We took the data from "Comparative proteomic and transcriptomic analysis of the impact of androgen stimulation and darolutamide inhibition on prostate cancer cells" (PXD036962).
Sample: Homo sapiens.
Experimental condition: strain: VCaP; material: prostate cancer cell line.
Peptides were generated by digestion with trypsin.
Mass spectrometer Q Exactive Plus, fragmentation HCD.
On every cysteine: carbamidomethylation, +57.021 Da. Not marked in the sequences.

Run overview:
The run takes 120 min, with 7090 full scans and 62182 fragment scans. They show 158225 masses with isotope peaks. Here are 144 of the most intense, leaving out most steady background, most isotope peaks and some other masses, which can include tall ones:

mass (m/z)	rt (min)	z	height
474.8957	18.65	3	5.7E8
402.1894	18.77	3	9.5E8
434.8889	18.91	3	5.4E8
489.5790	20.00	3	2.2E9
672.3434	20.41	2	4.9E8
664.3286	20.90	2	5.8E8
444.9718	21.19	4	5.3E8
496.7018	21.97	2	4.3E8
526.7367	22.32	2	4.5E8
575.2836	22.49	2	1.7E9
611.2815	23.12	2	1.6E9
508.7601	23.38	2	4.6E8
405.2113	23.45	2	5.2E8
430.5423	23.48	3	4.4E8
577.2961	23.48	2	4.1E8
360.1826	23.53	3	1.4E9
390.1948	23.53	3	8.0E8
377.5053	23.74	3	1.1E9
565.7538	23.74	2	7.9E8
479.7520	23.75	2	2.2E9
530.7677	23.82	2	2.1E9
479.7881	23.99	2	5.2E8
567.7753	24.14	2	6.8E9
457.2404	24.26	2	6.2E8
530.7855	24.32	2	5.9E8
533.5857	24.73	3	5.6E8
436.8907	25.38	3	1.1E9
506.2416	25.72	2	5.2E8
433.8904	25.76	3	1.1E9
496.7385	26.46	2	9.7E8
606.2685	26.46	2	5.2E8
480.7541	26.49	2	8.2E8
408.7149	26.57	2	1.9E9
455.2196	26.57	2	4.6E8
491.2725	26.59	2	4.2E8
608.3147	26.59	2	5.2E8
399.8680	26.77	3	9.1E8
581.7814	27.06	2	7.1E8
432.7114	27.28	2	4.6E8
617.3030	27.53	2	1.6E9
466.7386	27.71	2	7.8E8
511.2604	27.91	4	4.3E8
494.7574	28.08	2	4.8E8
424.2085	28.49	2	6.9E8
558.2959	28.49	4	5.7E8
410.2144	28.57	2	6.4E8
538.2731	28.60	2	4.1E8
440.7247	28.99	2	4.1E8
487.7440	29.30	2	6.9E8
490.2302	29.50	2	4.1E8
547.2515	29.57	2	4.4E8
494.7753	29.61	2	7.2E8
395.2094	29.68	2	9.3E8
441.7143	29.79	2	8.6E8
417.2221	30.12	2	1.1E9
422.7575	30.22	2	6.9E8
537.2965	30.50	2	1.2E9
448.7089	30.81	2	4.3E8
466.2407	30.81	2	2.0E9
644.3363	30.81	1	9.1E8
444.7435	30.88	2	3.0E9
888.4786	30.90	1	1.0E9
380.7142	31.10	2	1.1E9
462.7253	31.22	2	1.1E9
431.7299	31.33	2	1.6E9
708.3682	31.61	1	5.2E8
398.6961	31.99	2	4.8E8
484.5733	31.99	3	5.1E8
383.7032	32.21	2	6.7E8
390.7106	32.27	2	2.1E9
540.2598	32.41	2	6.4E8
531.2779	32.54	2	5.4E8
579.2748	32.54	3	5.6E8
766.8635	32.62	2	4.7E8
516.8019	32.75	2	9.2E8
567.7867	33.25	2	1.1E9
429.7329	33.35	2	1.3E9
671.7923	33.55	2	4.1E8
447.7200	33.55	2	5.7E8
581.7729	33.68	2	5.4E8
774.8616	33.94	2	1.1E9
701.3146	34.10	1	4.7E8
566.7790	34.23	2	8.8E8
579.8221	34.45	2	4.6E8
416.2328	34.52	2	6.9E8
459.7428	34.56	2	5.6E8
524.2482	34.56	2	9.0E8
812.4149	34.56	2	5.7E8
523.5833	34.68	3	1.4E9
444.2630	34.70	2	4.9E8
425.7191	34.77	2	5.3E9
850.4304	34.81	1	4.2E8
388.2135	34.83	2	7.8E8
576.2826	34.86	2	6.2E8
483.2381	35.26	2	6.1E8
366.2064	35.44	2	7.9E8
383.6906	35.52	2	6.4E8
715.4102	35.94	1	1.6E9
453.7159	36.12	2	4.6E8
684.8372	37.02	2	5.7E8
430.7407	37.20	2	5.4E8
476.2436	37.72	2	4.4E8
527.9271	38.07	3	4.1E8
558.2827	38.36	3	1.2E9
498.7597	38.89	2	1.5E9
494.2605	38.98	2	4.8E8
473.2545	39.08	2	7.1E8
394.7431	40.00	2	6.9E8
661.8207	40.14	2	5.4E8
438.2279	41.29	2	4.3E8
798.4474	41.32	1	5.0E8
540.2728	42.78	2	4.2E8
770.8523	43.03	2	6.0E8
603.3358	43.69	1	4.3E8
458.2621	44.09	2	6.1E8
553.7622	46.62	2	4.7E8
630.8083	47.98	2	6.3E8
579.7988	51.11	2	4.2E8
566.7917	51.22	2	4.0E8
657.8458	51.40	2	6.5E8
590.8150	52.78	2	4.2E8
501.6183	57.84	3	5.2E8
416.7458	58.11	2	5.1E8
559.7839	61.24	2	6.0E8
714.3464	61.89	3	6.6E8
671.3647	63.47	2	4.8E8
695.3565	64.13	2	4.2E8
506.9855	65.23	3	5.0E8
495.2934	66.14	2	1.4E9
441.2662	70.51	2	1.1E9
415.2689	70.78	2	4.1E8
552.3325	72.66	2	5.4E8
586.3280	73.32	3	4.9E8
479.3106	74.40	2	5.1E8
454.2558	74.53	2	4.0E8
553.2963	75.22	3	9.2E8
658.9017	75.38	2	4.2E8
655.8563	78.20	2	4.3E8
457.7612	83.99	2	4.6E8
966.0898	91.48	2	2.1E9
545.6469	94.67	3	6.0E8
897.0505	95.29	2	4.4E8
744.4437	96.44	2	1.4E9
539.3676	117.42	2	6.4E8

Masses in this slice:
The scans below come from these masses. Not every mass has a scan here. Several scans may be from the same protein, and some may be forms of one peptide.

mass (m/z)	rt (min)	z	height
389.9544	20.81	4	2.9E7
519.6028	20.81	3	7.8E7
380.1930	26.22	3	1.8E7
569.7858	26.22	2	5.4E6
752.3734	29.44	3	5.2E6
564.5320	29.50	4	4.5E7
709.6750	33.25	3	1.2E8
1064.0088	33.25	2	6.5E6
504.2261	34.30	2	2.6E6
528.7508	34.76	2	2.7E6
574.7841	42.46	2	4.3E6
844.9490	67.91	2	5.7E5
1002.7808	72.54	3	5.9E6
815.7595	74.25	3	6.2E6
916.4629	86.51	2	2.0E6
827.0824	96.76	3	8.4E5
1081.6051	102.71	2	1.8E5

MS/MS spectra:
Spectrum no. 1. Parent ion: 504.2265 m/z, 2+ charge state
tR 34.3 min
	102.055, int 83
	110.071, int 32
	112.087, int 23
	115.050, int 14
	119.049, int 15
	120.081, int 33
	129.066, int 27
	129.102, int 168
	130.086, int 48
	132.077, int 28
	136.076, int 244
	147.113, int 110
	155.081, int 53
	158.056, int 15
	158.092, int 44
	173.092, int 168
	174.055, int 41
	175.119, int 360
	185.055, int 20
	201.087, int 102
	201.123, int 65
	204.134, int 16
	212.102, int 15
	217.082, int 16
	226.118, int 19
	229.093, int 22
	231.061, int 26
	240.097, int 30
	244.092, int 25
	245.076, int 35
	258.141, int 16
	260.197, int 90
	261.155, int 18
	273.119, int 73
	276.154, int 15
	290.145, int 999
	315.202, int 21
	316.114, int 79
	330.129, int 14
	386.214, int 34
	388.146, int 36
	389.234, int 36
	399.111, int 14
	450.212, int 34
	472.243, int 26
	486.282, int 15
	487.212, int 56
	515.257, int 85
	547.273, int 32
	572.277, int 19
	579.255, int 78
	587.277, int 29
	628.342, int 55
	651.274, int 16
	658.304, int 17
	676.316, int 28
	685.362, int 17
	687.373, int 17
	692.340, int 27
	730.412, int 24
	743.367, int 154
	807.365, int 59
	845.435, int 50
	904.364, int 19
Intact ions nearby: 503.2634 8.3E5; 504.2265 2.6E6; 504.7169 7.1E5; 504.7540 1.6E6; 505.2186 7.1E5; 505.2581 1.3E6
Identified fragments:
- 175.119: y(1) +R
- 450.212: y(3) +QM[Oxidation]
- 579.255: y(4) +E
- 692.340: y(5) +I
- 807.365: y(6) +D
- 201.087: b(2) +AE
- 316.114: b(3) +D
- 158.092: y(1)-NH3
- 386.214: y(3)-CH4SO
- 515.257: y(4)-CH4SO
- 628.342: y(5)-CH4SO
- 743.367: y(6)-CH4SO
- 173.092: a(2)
- 102.055: imm. E
- 112.087: imm. R-NH3
Top candidate: AEDIEQM[Oxidation]R
How sure: near certain
Protein: TBC1 domain family member 9B (TBC1D9B, Q66K14)

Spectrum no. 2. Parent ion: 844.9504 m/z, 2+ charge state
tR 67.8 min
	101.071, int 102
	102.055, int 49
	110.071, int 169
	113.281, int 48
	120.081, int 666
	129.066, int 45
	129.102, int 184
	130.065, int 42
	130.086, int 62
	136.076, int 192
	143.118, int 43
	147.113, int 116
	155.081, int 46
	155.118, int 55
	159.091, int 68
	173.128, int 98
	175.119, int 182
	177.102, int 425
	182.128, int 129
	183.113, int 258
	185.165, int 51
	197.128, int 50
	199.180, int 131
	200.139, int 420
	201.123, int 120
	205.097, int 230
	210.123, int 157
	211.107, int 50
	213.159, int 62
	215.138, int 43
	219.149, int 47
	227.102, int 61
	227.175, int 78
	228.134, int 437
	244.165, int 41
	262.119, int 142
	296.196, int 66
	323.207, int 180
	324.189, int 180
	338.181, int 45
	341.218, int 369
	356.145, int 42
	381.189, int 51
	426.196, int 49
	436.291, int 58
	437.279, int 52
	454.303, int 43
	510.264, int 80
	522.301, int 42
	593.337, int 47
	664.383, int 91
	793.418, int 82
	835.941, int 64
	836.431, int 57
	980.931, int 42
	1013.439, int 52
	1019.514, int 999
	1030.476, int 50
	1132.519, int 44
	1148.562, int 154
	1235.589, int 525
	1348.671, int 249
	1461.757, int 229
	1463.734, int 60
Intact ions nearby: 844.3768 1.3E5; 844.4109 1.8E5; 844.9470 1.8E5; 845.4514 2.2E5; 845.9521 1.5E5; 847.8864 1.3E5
Identified fragments:
- 175.119: y(1) +R
- 338.181: y(2) +Y
- 522.301: y(4) +AL
- 593.337: y(5) +A
- 664.383: y(6) +A
- 793.418: y(7) +E
- 1019.514: y(9) +PE
- 510.264: y(9)++
- 1148.562: y(10) +E
- 1235.589: y(11) +S
- 1348.671: y(12) +L
- 1461.757: y(13) +L
- 228.134: b(2) +QV
- 341.218: b(3) +L
- 454.303: b(4) +L
- 210.123: b(2)-H2O
- 211.107: b(2)-NH3
- 323.207: b(3)-H2O
- 324.189: b(3)-NH3
- 436.291: b(4)-H2O
- 437.279: b(4)-NH3
- 101.071: a(1)
- 200.139: a(2)
- 835.941: precursor-H2O++
- 836.431: precursor-NH3++
- 173.128: int. LS-CO
- 183.113: int. LS-H2O
- 185.165: int. VL-CO
- 199.180: int. LL-CO
- 201.123: int. LS
- 213.159: int. VL
- 227.102: int. EP
- 227.175: int. LL
- 356.145: int. EPE
- 102.055: imm. E
- 136.076: imm. Y
Top candidate: QVLLSEPEEAAALYR
How sure: near certain
Protein: Acylamino-acid-releasing enzyme (APEH, P13798)

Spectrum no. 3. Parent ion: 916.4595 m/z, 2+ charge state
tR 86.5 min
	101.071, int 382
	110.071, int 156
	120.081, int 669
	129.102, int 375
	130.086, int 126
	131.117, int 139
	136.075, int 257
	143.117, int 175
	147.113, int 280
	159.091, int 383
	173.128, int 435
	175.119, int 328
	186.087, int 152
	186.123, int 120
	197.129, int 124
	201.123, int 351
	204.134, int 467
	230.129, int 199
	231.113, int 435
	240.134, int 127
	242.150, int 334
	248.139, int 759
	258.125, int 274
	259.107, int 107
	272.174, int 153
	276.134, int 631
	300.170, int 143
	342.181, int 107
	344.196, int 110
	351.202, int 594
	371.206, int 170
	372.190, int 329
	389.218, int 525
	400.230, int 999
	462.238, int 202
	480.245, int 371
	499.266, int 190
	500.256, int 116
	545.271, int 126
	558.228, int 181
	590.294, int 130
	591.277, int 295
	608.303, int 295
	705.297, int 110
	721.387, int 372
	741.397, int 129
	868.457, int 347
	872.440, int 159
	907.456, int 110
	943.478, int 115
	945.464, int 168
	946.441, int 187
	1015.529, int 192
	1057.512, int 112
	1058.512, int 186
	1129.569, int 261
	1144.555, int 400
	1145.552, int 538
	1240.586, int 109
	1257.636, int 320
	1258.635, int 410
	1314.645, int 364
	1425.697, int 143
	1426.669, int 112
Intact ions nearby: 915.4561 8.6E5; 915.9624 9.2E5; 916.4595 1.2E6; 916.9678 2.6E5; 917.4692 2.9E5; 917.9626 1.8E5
Identified fragments:
- 175.119: y(1) +R
- 400.230: y(3) +PQ
- 741.397: y(6) +NNI
- 872.440: y(7) +M
- 943.478: y(8) +A
- 1057.512: y(9) +N
- 1144.555: y(10) +S
- 1257.636: y(11) +L
- 201.123: b(2) +SL
- 1425.697: y(12)-H2O
- 173.128: a(2)
- 101.071: imm. Q
- 159.091: imm. W
- 1058.512: y(9) iso1
- 1145.552: y(10) iso1
- 1258.635: y(11) iso1
Top candidate: SLEGWLSNAMNNIPQR selected as M+2
How sure: near certain
Protein: Transcription factor RFX3 (RFX3, P48380)
Probably mixed in: QFLQGQNFFLQEFGK [z=2] - y(1) 147.113, y(2) 204.134, b(2) 276.134, y(3) 351.202, b(3) 389.218, y(4) 480.245, y(5) 608.303, y(6) 721.387, y(7) 868.457, y(8) 1015.529, y(9) 1129.569, y(11) 1314.645

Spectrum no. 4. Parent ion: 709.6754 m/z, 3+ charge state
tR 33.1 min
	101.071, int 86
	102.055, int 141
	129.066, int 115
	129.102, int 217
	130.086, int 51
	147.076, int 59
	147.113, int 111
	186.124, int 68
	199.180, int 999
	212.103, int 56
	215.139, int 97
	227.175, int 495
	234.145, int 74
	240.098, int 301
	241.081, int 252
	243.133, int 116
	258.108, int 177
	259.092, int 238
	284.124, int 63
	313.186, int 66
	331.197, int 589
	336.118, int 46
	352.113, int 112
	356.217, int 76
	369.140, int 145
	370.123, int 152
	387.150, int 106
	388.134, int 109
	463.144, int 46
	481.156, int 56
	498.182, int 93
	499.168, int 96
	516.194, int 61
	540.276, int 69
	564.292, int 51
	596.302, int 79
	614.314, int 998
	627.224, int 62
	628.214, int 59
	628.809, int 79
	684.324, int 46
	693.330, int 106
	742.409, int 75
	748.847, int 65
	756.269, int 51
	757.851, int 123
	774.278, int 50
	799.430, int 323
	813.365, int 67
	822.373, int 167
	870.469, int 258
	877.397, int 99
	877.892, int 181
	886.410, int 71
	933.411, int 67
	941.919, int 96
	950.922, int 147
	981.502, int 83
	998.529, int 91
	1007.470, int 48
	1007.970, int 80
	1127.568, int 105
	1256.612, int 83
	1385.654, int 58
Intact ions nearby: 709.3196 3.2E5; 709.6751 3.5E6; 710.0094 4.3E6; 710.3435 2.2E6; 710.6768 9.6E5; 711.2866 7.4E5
Identified fragments:
- 147.113: y(1) +K
- 234.145: y(2) +S
- 331.197: y(3) +P
- 614.314: y(6) +PGE
- 742.409: y(7) +K
- 799.430: y(8) +G
- 870.469: y(9) +A
- 998.529: y(10) +Q
- 1127.568: y(11) +E
- 564.292: y(11)++
- 1256.612: y(12) +E
- 628.809: y(12)++
- 1385.654: y(13) +E
- 693.330: y(13)++
- 757.851: y(14)++ +E
- 822.373: y(15)++ +E
- 886.410: y(16)++ +Q
- 950.922: y(17)++ +E
- 1007.470: y(18)++ +L
- 227.175: b(2) +IL
- 356.217: b(3) +E
- 129.102: y(1)-H2O
- 130.086: y(1)-NH3
- 313.186: y(3)-H2O
- 981.502: y(10)-NH3
- 684.324: y(13)-H2O++
- 813.365: y(15)-H2O++
- 877.397: y(16)-H2O++
- 877.892: y(16)-NH3++
- 941.919: y(17)-H2O++
- 748.847: b(13)-NH3++
- 199.180: a(2)
- 129.066: int. AG
- 186.124: int. GK
- 215.139: int. LE-CO
- 240.098: int. EQ-H2O
- 241.081: int. EE-H2O
- 243.133: int. LE
- 258.108: int. EQ
- 259.092: int. EE
- 284.124: int. PGE
- 369.140: int. EQE-H2O
- 370.123: int. EEE-H2O
- 387.150: int. EQE
- 388.134: int. EEE
- 516.194: int. EQEE
- 101.071: imm. Q
- 102.055: imm. E
- 1007.970: y(18)++ iso1
Top candidate: ILEQEEEEEQAGKPGEPSK
How sure: near certain
Protein: Serrate RNA effector molecule homolog (SRRT, Q9BXP5)

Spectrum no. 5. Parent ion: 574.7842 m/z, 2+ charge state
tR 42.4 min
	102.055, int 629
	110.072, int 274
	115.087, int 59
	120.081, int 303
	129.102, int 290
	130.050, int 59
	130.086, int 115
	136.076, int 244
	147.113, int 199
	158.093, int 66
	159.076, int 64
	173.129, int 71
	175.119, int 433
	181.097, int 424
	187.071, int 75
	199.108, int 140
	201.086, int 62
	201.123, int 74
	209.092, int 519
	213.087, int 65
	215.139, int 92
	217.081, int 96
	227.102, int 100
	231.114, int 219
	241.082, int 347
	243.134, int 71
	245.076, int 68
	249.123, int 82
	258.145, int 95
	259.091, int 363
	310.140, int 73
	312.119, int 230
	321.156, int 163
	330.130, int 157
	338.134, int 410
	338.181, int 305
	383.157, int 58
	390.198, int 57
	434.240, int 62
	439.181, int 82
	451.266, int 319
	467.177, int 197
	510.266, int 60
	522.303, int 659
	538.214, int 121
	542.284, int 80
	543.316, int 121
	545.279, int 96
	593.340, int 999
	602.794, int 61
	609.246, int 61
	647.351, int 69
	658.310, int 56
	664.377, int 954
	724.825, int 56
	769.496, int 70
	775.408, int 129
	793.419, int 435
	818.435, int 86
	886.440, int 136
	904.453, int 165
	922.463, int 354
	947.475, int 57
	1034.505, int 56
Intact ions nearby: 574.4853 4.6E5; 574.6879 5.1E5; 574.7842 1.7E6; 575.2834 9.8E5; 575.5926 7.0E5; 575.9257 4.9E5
Against scan 2, this peptide measures about 540.33 Da lighter. Recurring here: scan 2's y(1), y(2), y(4), y(5), y(6), y(7) and y(9)++.
Identified fragments:
- 175.119: y(1) +R
- 338.181: y(2) +Y
- 451.266: y(3) +L
- 522.303: y(4) +A
- 593.340: y(5) +A
- 664.377: y(6) +A
- 793.419: y(7) +E
- 922.463: y(8) +E
- 510.266: y(9)++ +P
- 227.102: b(2) +EP
- 158.093: y(1)-NH3
- 321.156: y(2)-NH3
- 434.240: y(3)-NH3
- 647.351: y(6)-NH3
- 775.408: y(7)-H2O
- 904.453: y(8)-H2O
- 209.092: b(2)-H2O
- 338.134: b(3)-H2O
- 467.177: b(4)-H2O
- 538.214: b(5)-H2O
- 609.246: b(6)-H2O
- 102.055: a(1)
- 199.108: a(2)
- 201.086: int. EA
- 241.082: int. EE-H2O
- 259.091: int. EE
- 312.119: int. EEA-H2O
- 330.130: int. EEA
- 136.076: imm. Y
Top candidate: EPEEAAALYR
How sure: near certain
Protein: Acylamino-acid-releasing enzyme (APEH, P13798)

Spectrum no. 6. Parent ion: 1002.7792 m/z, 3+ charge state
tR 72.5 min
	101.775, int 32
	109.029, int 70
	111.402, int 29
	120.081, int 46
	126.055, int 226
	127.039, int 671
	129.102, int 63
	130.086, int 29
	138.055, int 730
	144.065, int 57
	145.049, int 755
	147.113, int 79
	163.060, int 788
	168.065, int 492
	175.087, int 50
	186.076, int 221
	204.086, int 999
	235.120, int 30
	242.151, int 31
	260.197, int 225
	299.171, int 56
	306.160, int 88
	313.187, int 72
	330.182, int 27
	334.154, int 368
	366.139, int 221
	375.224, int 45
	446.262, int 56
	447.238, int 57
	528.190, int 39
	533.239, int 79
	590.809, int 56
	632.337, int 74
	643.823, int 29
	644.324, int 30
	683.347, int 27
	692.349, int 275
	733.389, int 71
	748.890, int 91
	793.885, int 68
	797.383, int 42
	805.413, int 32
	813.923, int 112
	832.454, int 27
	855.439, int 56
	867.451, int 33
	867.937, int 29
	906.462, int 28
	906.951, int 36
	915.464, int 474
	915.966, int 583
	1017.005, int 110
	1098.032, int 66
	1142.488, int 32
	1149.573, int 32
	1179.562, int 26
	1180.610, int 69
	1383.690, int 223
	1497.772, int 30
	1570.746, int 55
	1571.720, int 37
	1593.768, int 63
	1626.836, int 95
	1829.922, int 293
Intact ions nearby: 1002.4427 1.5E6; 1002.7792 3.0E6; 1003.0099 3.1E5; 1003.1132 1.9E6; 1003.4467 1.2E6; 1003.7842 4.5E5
Identified fragments:
- 147.113: y(1) +K
- 260.197: y(2) +L
- 375.224: y(3) +D
- 446.262: y(4) +A
- 632.337: y(5) +W
- 733.389: y(6) +T
- 832.454: y(7) +V
- 1180.610: y(10) +PHN
- 590.809: y(10)++
- 334.154: b(2) +FW
- 447.238: b(3) +L
- 129.102: y(1)-H2O
- 130.086: y(1)-NH3
- 306.160: a(2)
- 138.055: oxonium HexNAc fragment
- 144.065: oxonium HexNAc fragment
- 168.065: oxonium HexNAc-2H2O
- 186.076: oxonium HexNAc-H2O
- 204.086: oxonium HexNAc
- 366.139: oxonium HexHexNAc
- 528.190: oxonium Hex2HexNAc
- 813.923: Y0++
- 915.464: Y1++
- 1017.005: Y2++
- 1098.032: Y3++
- 1626.836: Y0
- 1829.922: Y1
- 235.120: int. PH
- 120.081: imm. F
- 915.966: Y1++ iso1
Top candidate: FWLPHN[Glycan:HexNAc2Hex6]VTWADLK selected as M+1
How sure: very likely
Protein: Ceramide synthase 6 (CERS6, Q6ZMG9)

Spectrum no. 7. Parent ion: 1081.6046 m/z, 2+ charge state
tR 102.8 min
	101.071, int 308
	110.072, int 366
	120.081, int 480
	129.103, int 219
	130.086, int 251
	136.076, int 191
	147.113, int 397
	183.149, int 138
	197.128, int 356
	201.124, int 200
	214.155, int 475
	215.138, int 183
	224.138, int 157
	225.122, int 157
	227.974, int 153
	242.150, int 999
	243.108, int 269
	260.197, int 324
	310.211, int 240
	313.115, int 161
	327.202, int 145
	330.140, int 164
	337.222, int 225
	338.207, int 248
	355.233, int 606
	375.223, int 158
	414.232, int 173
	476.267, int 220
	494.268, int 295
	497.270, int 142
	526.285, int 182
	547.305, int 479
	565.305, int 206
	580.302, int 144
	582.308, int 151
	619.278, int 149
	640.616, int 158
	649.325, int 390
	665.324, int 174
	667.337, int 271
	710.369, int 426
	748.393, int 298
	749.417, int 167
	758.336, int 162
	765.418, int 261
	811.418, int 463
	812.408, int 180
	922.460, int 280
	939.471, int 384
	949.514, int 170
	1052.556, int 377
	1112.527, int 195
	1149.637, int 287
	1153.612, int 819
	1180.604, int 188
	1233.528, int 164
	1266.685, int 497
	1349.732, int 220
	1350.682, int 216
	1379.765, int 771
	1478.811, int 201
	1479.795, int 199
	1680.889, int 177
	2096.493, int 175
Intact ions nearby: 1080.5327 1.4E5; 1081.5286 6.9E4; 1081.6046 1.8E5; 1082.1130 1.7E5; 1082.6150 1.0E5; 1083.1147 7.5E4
Identified fragments:
- 147.113: y(1) +K
- 260.197: y(2) +L
- 375.223: y(3) +D
- 476.267: y(4) +T
- 547.305: y(5) +A
- 710.369: y(6) +Y
- 811.418: y(7) +T
- 939.471: y(8) +Q
- 1052.556: y(9) +L
- 1153.612: y(10) +T
- 1266.685: y(11) +L
- 1379.765: y(12) +L
- 242.150: b(2) +QL
- 355.233: b(3) +L
- 129.103: y(1)-H2O
- 130.086: y(1)-NH3
- 922.460: y(8)-NH3
- 224.138: b(2)-H2O
- 225.122: b(2)-NH3
- 337.222: b(3)-H2O
- 338.207: b(3)-NH3
- 580.302: b(5)-NH3
- 667.337: b(6)-NH3
- 765.418: b(7)-H2O
- 101.071: a(1)
- 214.155: a(2)
- 197.128: int. LT-H2O
- 215.138: int. LT
- 243.108: int. QN
- 330.140: int. QNS
- 414.232: int. NSVL
- 136.076: imm. Y
Top candidate: QLLQNSVLLTLQTYATDLK
How sure: near certain
Protein: N-lysine methyltransferase SETD6 (SETD6, Q8TBK2)

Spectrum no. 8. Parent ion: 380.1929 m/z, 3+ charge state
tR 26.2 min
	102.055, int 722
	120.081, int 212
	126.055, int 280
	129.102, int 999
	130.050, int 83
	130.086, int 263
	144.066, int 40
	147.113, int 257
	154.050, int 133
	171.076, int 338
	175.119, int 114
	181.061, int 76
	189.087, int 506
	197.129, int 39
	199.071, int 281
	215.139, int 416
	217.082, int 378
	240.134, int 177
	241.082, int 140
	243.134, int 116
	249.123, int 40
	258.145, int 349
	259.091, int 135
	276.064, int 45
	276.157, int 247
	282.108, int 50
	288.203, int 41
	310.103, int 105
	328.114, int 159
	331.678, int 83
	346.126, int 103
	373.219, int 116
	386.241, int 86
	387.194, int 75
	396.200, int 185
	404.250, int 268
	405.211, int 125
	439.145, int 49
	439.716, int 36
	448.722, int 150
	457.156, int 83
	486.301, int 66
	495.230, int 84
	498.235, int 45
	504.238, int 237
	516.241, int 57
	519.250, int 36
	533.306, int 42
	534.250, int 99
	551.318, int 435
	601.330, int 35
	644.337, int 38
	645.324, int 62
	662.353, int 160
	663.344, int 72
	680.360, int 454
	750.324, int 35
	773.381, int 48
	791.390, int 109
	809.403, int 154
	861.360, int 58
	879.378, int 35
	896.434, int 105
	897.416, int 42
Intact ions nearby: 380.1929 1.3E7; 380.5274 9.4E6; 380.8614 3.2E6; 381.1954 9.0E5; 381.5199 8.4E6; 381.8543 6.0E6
Identified fragments:
- 147.113: y(1) +K
- 276.157: y(2) +E
- 404.250: y(3) +K
- 551.318: y(4) +F
- 680.360: y(5) +E
- 809.403: y(6) +E
- 896.434: y(7) +S
- 448.722: y(7)++
- 243.134: b(2) +IE
- 129.102: y(1)-H2O
- 130.086: y(1)-NH3
- 258.145: y(2)-H2O
- 386.241: y(3)-H2O
- 533.306: y(4)-H2O
- 662.353: y(5)-H2O
- 331.678: y(5)-H2O++
- 791.390: y(6)-H2O
- 396.200: y(6)-H2O++
- 439.716: y(7)-H2O++
- 504.238: y(8)-H2O++
- 215.139: a(2)
- 189.087: int. ES-CO
- 199.071: int. ES-H2O
- 217.082: int. ES
- 241.082: int. EE-H2O
- 259.091: int. EE
- 328.114: int. ESE-H2O
- 346.126: int. ESE
- 405.211: int. EFK
- 102.055: imm. E
- 120.081: imm. F
Top candidate: IESEEFKEK
How sure: near certain
Protein: BolA-like protein 3 (BOLA3, Q53S33)

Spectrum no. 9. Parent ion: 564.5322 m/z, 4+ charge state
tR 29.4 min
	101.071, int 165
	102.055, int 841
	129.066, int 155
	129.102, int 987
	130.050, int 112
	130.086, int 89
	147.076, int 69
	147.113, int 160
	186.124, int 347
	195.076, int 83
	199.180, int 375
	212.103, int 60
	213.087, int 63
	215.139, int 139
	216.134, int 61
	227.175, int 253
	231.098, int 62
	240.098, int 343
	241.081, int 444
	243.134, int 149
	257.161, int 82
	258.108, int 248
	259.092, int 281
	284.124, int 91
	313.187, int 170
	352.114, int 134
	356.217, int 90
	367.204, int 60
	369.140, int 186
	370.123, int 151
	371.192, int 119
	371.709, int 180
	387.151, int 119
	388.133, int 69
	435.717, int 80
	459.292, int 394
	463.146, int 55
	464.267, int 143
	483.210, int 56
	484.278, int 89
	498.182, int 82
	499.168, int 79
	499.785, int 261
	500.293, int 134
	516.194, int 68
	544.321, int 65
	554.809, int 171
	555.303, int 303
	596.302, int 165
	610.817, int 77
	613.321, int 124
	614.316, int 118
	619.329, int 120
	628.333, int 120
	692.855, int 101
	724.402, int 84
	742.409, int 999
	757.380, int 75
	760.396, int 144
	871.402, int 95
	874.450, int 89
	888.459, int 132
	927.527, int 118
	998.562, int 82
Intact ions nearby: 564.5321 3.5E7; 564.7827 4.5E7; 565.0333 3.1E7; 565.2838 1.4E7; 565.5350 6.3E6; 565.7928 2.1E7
Relative to scan 4, this peptide measures about 128.10 Da heavier. Shared peaks include scan 4's b(2), b(3) and y(1). Moved by the same mass, divided by the ion's charge: scan 4's y(3) to 459.292 (y(4) here), y(6) to 742.409 (y(7) here), y(8) to 927.527 (y(9) here), y(9) to 998.562 (y(10) here), y(11)++ to 628.333 (y(12)++ here).
Identified fragments:
- 147.113: y(1) +K
- 459.292: y(4) +PSK
- 742.409: y(7) +PGE
- 371.709: y(7)++
- 927.527: y(9) +GK
- 464.267: y(9)++
- 998.562: y(10) +A
- 499.785: y(10)++
- 628.333: y(12)++ +EQ
- 692.855: y(13)++ +E
- 757.380: y(14)++ +E
- 227.175: b(2) +IL
- 356.217: b(3) +E
- 484.278: b(4) +Q
- 613.321: b(5) +E
- 871.402: b(7) +EE
- 129.102: y(1)-H2O
- 130.086: y(1)-NH3
- 724.402: y(7)-H2O
- 554.809: y(11)-H2O++
- 555.303: y(11)-NH3++
- 619.329: y(12)-H2O++
- 199.180: a(2)
- 257.161: int. AGK
- 284.124: int. PGE
- 313.187: int. PSK
- 369.140: int. EQE-H2O
- 370.123: int. EEE-H2O
- 371.192: int. LEQ
- 387.151: int. EQE
- 388.133: int. EEE
- 516.194: int. EQEE
- 596.302: int. PGEPSK
- 101.071: imm. Q
- 102.055: imm. E
Top candidate: ILEQEEEEEQAGKPGEPSKK
How sure: near certain
Protein: Serrate RNA effector molecule homolog (SRRT, Q9BXP5)

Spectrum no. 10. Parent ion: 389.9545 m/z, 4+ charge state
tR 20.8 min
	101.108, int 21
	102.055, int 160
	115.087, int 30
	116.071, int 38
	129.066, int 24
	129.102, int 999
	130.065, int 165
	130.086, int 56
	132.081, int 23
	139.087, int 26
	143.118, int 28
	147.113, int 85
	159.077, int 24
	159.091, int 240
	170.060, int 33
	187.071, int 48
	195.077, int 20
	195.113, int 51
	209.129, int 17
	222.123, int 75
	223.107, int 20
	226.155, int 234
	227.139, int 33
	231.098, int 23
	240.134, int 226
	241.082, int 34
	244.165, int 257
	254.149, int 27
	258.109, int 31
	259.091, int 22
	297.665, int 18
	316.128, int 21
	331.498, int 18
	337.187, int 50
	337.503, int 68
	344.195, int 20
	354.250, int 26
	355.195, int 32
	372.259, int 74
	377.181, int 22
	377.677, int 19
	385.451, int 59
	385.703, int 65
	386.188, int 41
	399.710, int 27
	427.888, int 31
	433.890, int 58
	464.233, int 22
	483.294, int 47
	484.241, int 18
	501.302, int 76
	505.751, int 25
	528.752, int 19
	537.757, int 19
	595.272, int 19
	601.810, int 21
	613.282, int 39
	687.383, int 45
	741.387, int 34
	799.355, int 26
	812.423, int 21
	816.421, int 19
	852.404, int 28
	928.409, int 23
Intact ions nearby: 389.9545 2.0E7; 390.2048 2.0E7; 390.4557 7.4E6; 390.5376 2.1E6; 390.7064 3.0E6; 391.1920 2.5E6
Identified fragments:
- 147.113: y(1) +K
- 244.165: y(2) +P
- 372.259: y(3) +K
- 501.302: y(4) +E
- 687.383: y(5) +W
- 344.195: y(5)++
- 816.421: y(6) +E
- 537.757: y(8)++ +EE
- 601.810: y(9)++ +K
- 433.890: y(10)+++ +P
- 355.195: b(3) +EKP
- 483.294: b(4) +K
- 528.752: b(8)++
- 129.102: y(1)-H2O
- 130.086: y(1)-NH3
- 226.155: y(2)-H2O
- 227.139: y(2)-NH3
- 354.250: y(3)-H2O
- 399.710: y(6)-H2O++
- 464.233: y(7)-H2O++
- 240.134: b(2)-H2O
- 337.187: b(3)-H2O
- 297.665: b(5)-H2O++
- 852.404: b(7)-H2O
- 102.055: a(1)
- 385.451: precursor-H2O++++
- 385.703: precursor-NH3++++
- 231.098: int. EE-CO
- 241.082: int. EE-H2O
- 259.091: int. EE
- 316.128: int. EW
- 484.241: int. PKEE
- 613.282: int. PKEEE
- 101.108: imm. K
- 159.091: imm. W
Top candidate: EKPKEEEWEKPK
How sure: near certain
Protein: Serrate RNA effector molecule homolog (SRRT, Q9BXP5)

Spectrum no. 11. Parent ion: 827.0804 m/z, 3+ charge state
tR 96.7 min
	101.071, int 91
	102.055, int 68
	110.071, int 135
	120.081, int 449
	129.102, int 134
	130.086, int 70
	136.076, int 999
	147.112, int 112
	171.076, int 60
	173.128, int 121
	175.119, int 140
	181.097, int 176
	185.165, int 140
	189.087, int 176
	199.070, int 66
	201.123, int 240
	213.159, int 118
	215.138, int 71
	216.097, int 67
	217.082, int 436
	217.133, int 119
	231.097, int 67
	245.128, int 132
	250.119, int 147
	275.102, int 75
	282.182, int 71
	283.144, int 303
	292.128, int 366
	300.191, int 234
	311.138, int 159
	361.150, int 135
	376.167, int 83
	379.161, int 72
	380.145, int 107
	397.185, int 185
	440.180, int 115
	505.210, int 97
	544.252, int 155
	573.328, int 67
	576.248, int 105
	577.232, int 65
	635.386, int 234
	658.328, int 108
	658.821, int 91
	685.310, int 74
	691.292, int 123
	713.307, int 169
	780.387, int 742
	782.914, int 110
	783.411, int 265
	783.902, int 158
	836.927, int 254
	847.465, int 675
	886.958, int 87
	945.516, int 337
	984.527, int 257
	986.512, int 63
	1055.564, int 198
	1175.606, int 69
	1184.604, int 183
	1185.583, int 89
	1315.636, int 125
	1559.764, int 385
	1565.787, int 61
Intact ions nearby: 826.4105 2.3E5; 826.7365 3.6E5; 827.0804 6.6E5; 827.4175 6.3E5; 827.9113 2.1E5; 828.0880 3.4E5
Identified fragments:
- 175.119: y(1) +R
- 635.386: y(5)
- 847.465: y(7) +PD
- 984.527: y(8) +H
- 1055.564: y(9) +A
- 1184.604: y(10) +E
- 1315.636: y(11) +M
- 658.328: y(11)++
- 1559.764: y(13) +PF
- 780.387: y(13)++
- 836.927: y(14)++ +L
- 986.512: y(17)++ +SIV
- 217.082: b(2) +SE
- 380.145: b(3) +Y
- 199.070: b(2)-H2O
- 691.292: b(6)-NH3
- 189.087: a(2)
- 173.128: int. SI-CO
- 185.165: int. IV-CO
- 201.123: int. SI
- 213.159: int. IV
- 216.097: int. QS
- 217.133: int. PF-CO
- 245.128: int. PF
- 282.182: int. SIV-H2O
- 292.128: int. YQ
- 300.191: int. SIV
- 361.150: int. YQS-H2O
- 376.167: int. PFM
- 379.161: int. YQS
- 505.210: int. PFME
- 576.248: int. PFMEA
- 713.307: int. PFMEAH
- 101.071: imm. Q
- 102.055: imm. E
- 110.071: imm. H
- 120.081: imm. F
- 136.076: imm. Y
Top candidate: SEYQSIVLPFMEAHPDLFSLR
How sure: near certain
Protein: N-lysine methyltransferase SETD6 (SETD6, Q8TBK2)

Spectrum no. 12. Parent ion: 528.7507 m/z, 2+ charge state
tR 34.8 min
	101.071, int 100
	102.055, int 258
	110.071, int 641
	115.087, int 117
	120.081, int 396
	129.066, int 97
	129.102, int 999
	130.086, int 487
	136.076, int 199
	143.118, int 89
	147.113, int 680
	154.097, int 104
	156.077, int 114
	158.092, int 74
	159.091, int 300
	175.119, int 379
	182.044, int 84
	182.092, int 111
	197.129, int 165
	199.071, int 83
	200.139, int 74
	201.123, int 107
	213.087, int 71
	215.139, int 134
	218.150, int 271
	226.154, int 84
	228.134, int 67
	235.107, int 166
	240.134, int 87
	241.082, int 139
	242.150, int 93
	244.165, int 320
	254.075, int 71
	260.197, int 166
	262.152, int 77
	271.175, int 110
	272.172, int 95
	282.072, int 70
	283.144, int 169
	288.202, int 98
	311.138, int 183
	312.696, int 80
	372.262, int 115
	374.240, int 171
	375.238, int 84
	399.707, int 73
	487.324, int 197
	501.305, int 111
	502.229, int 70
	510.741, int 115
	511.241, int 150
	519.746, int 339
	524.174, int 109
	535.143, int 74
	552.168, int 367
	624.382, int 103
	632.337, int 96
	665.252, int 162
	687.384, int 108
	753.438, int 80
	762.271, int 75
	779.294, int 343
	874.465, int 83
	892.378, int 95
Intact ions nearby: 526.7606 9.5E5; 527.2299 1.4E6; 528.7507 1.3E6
Relative to scan 10, the neutral mass is about 500.30 Da lighter. Shared peaks include that scan's y(1), y(2), y(3), y(4) and y(5).
Identified fragments:
- 147.113: y(1) +K
- 244.165: y(2) +P
- 372.262: y(3) +K
- 501.305: y(4) +E
- 687.384: y(5) +W
- 399.707: y(6)++ +E[Dehydrated]
- 129.102: y(1)-H2O
- 130.086: y(1)-NH3
- 226.154: y(2)-H2O
- 242.150: y(4)-H2O++
- 241.082: b(2)-H2O
- 892.378: b(7)-H2O
- 102.055: a(1)
- 519.746: precursor-H2O++
- 159.091: imm. W
Top candidate: EEE[Dehydrated]WEKPK
How sure: likely
Competing matches: EE[Dehydrated]EWEKPK (long shot); E[Dehydrated]EEWEKPK (long shot)
Protein: Serrate RNA effector molecule homolog (SRRT, Q9BXP5)

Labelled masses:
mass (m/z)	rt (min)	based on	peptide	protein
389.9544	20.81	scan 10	EKPKEEEWEKPK	SRRT
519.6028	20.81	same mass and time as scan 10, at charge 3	EKPKEEEWEKPK	SRRT
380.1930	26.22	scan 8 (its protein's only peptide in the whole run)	IESEEFKEK	BOLA3 (rests on one peptide)
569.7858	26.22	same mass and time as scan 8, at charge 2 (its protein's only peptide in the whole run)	IESEEFKEK	BOLA3 (rests on one peptide)
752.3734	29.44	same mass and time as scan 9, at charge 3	ILEQEEEEEQAGKPGEPSKK	SRRT
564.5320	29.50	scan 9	ILEQEEEEEQAGKPGEPSKK	SRRT
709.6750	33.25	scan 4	ILEQEEEEEQAGKPGEPSK	SRRT
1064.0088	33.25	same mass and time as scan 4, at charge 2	ILEQEEEEEQAGKPGEPSK	SRRT
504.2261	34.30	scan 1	AEDIEQM[Oxidation]R	TBC1D9B
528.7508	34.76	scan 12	EEE[Dehydrated]WEKPK (site uncertain)	SRRT
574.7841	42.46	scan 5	EPEEAAALYR	APEH
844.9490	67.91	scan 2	QVLLSEPEEAAALYR	APEH
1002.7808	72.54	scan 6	FWLPHN[Glycan:HexNAc2Hex6]VTWADLK selected as M+1	CERS6
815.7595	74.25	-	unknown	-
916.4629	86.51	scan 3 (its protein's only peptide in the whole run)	SLEGWLSNAMNNIPQR selected as M+2	RFX3 (rests on one peptide)
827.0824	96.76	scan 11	SEYQSIVLPFMEAHPDLFSLR	SETD6
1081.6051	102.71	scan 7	QLLQNSVLLTLQTYATDLK	SETD6

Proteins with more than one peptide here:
- Scans 2 and 5: 2 peptides of Acylamino-acid-releasing enzyme (APEH, P13798). These scans cover residues 4-18 of its 732 residues.
- Scans 4, 9, 10 and 12: 4 peptides of Serrate RNA effector molecule homolog (SRRT, Q9BXP5). These scans cover residues 267-286 and 394-405 of its 876 residues.
- Scans 7 and 11: 2 peptides of N-lysine methyltransferase SETD6 (SETD6, Q8TBK2). These scans cover residues 186-206 and 414-432 of its 473 residues.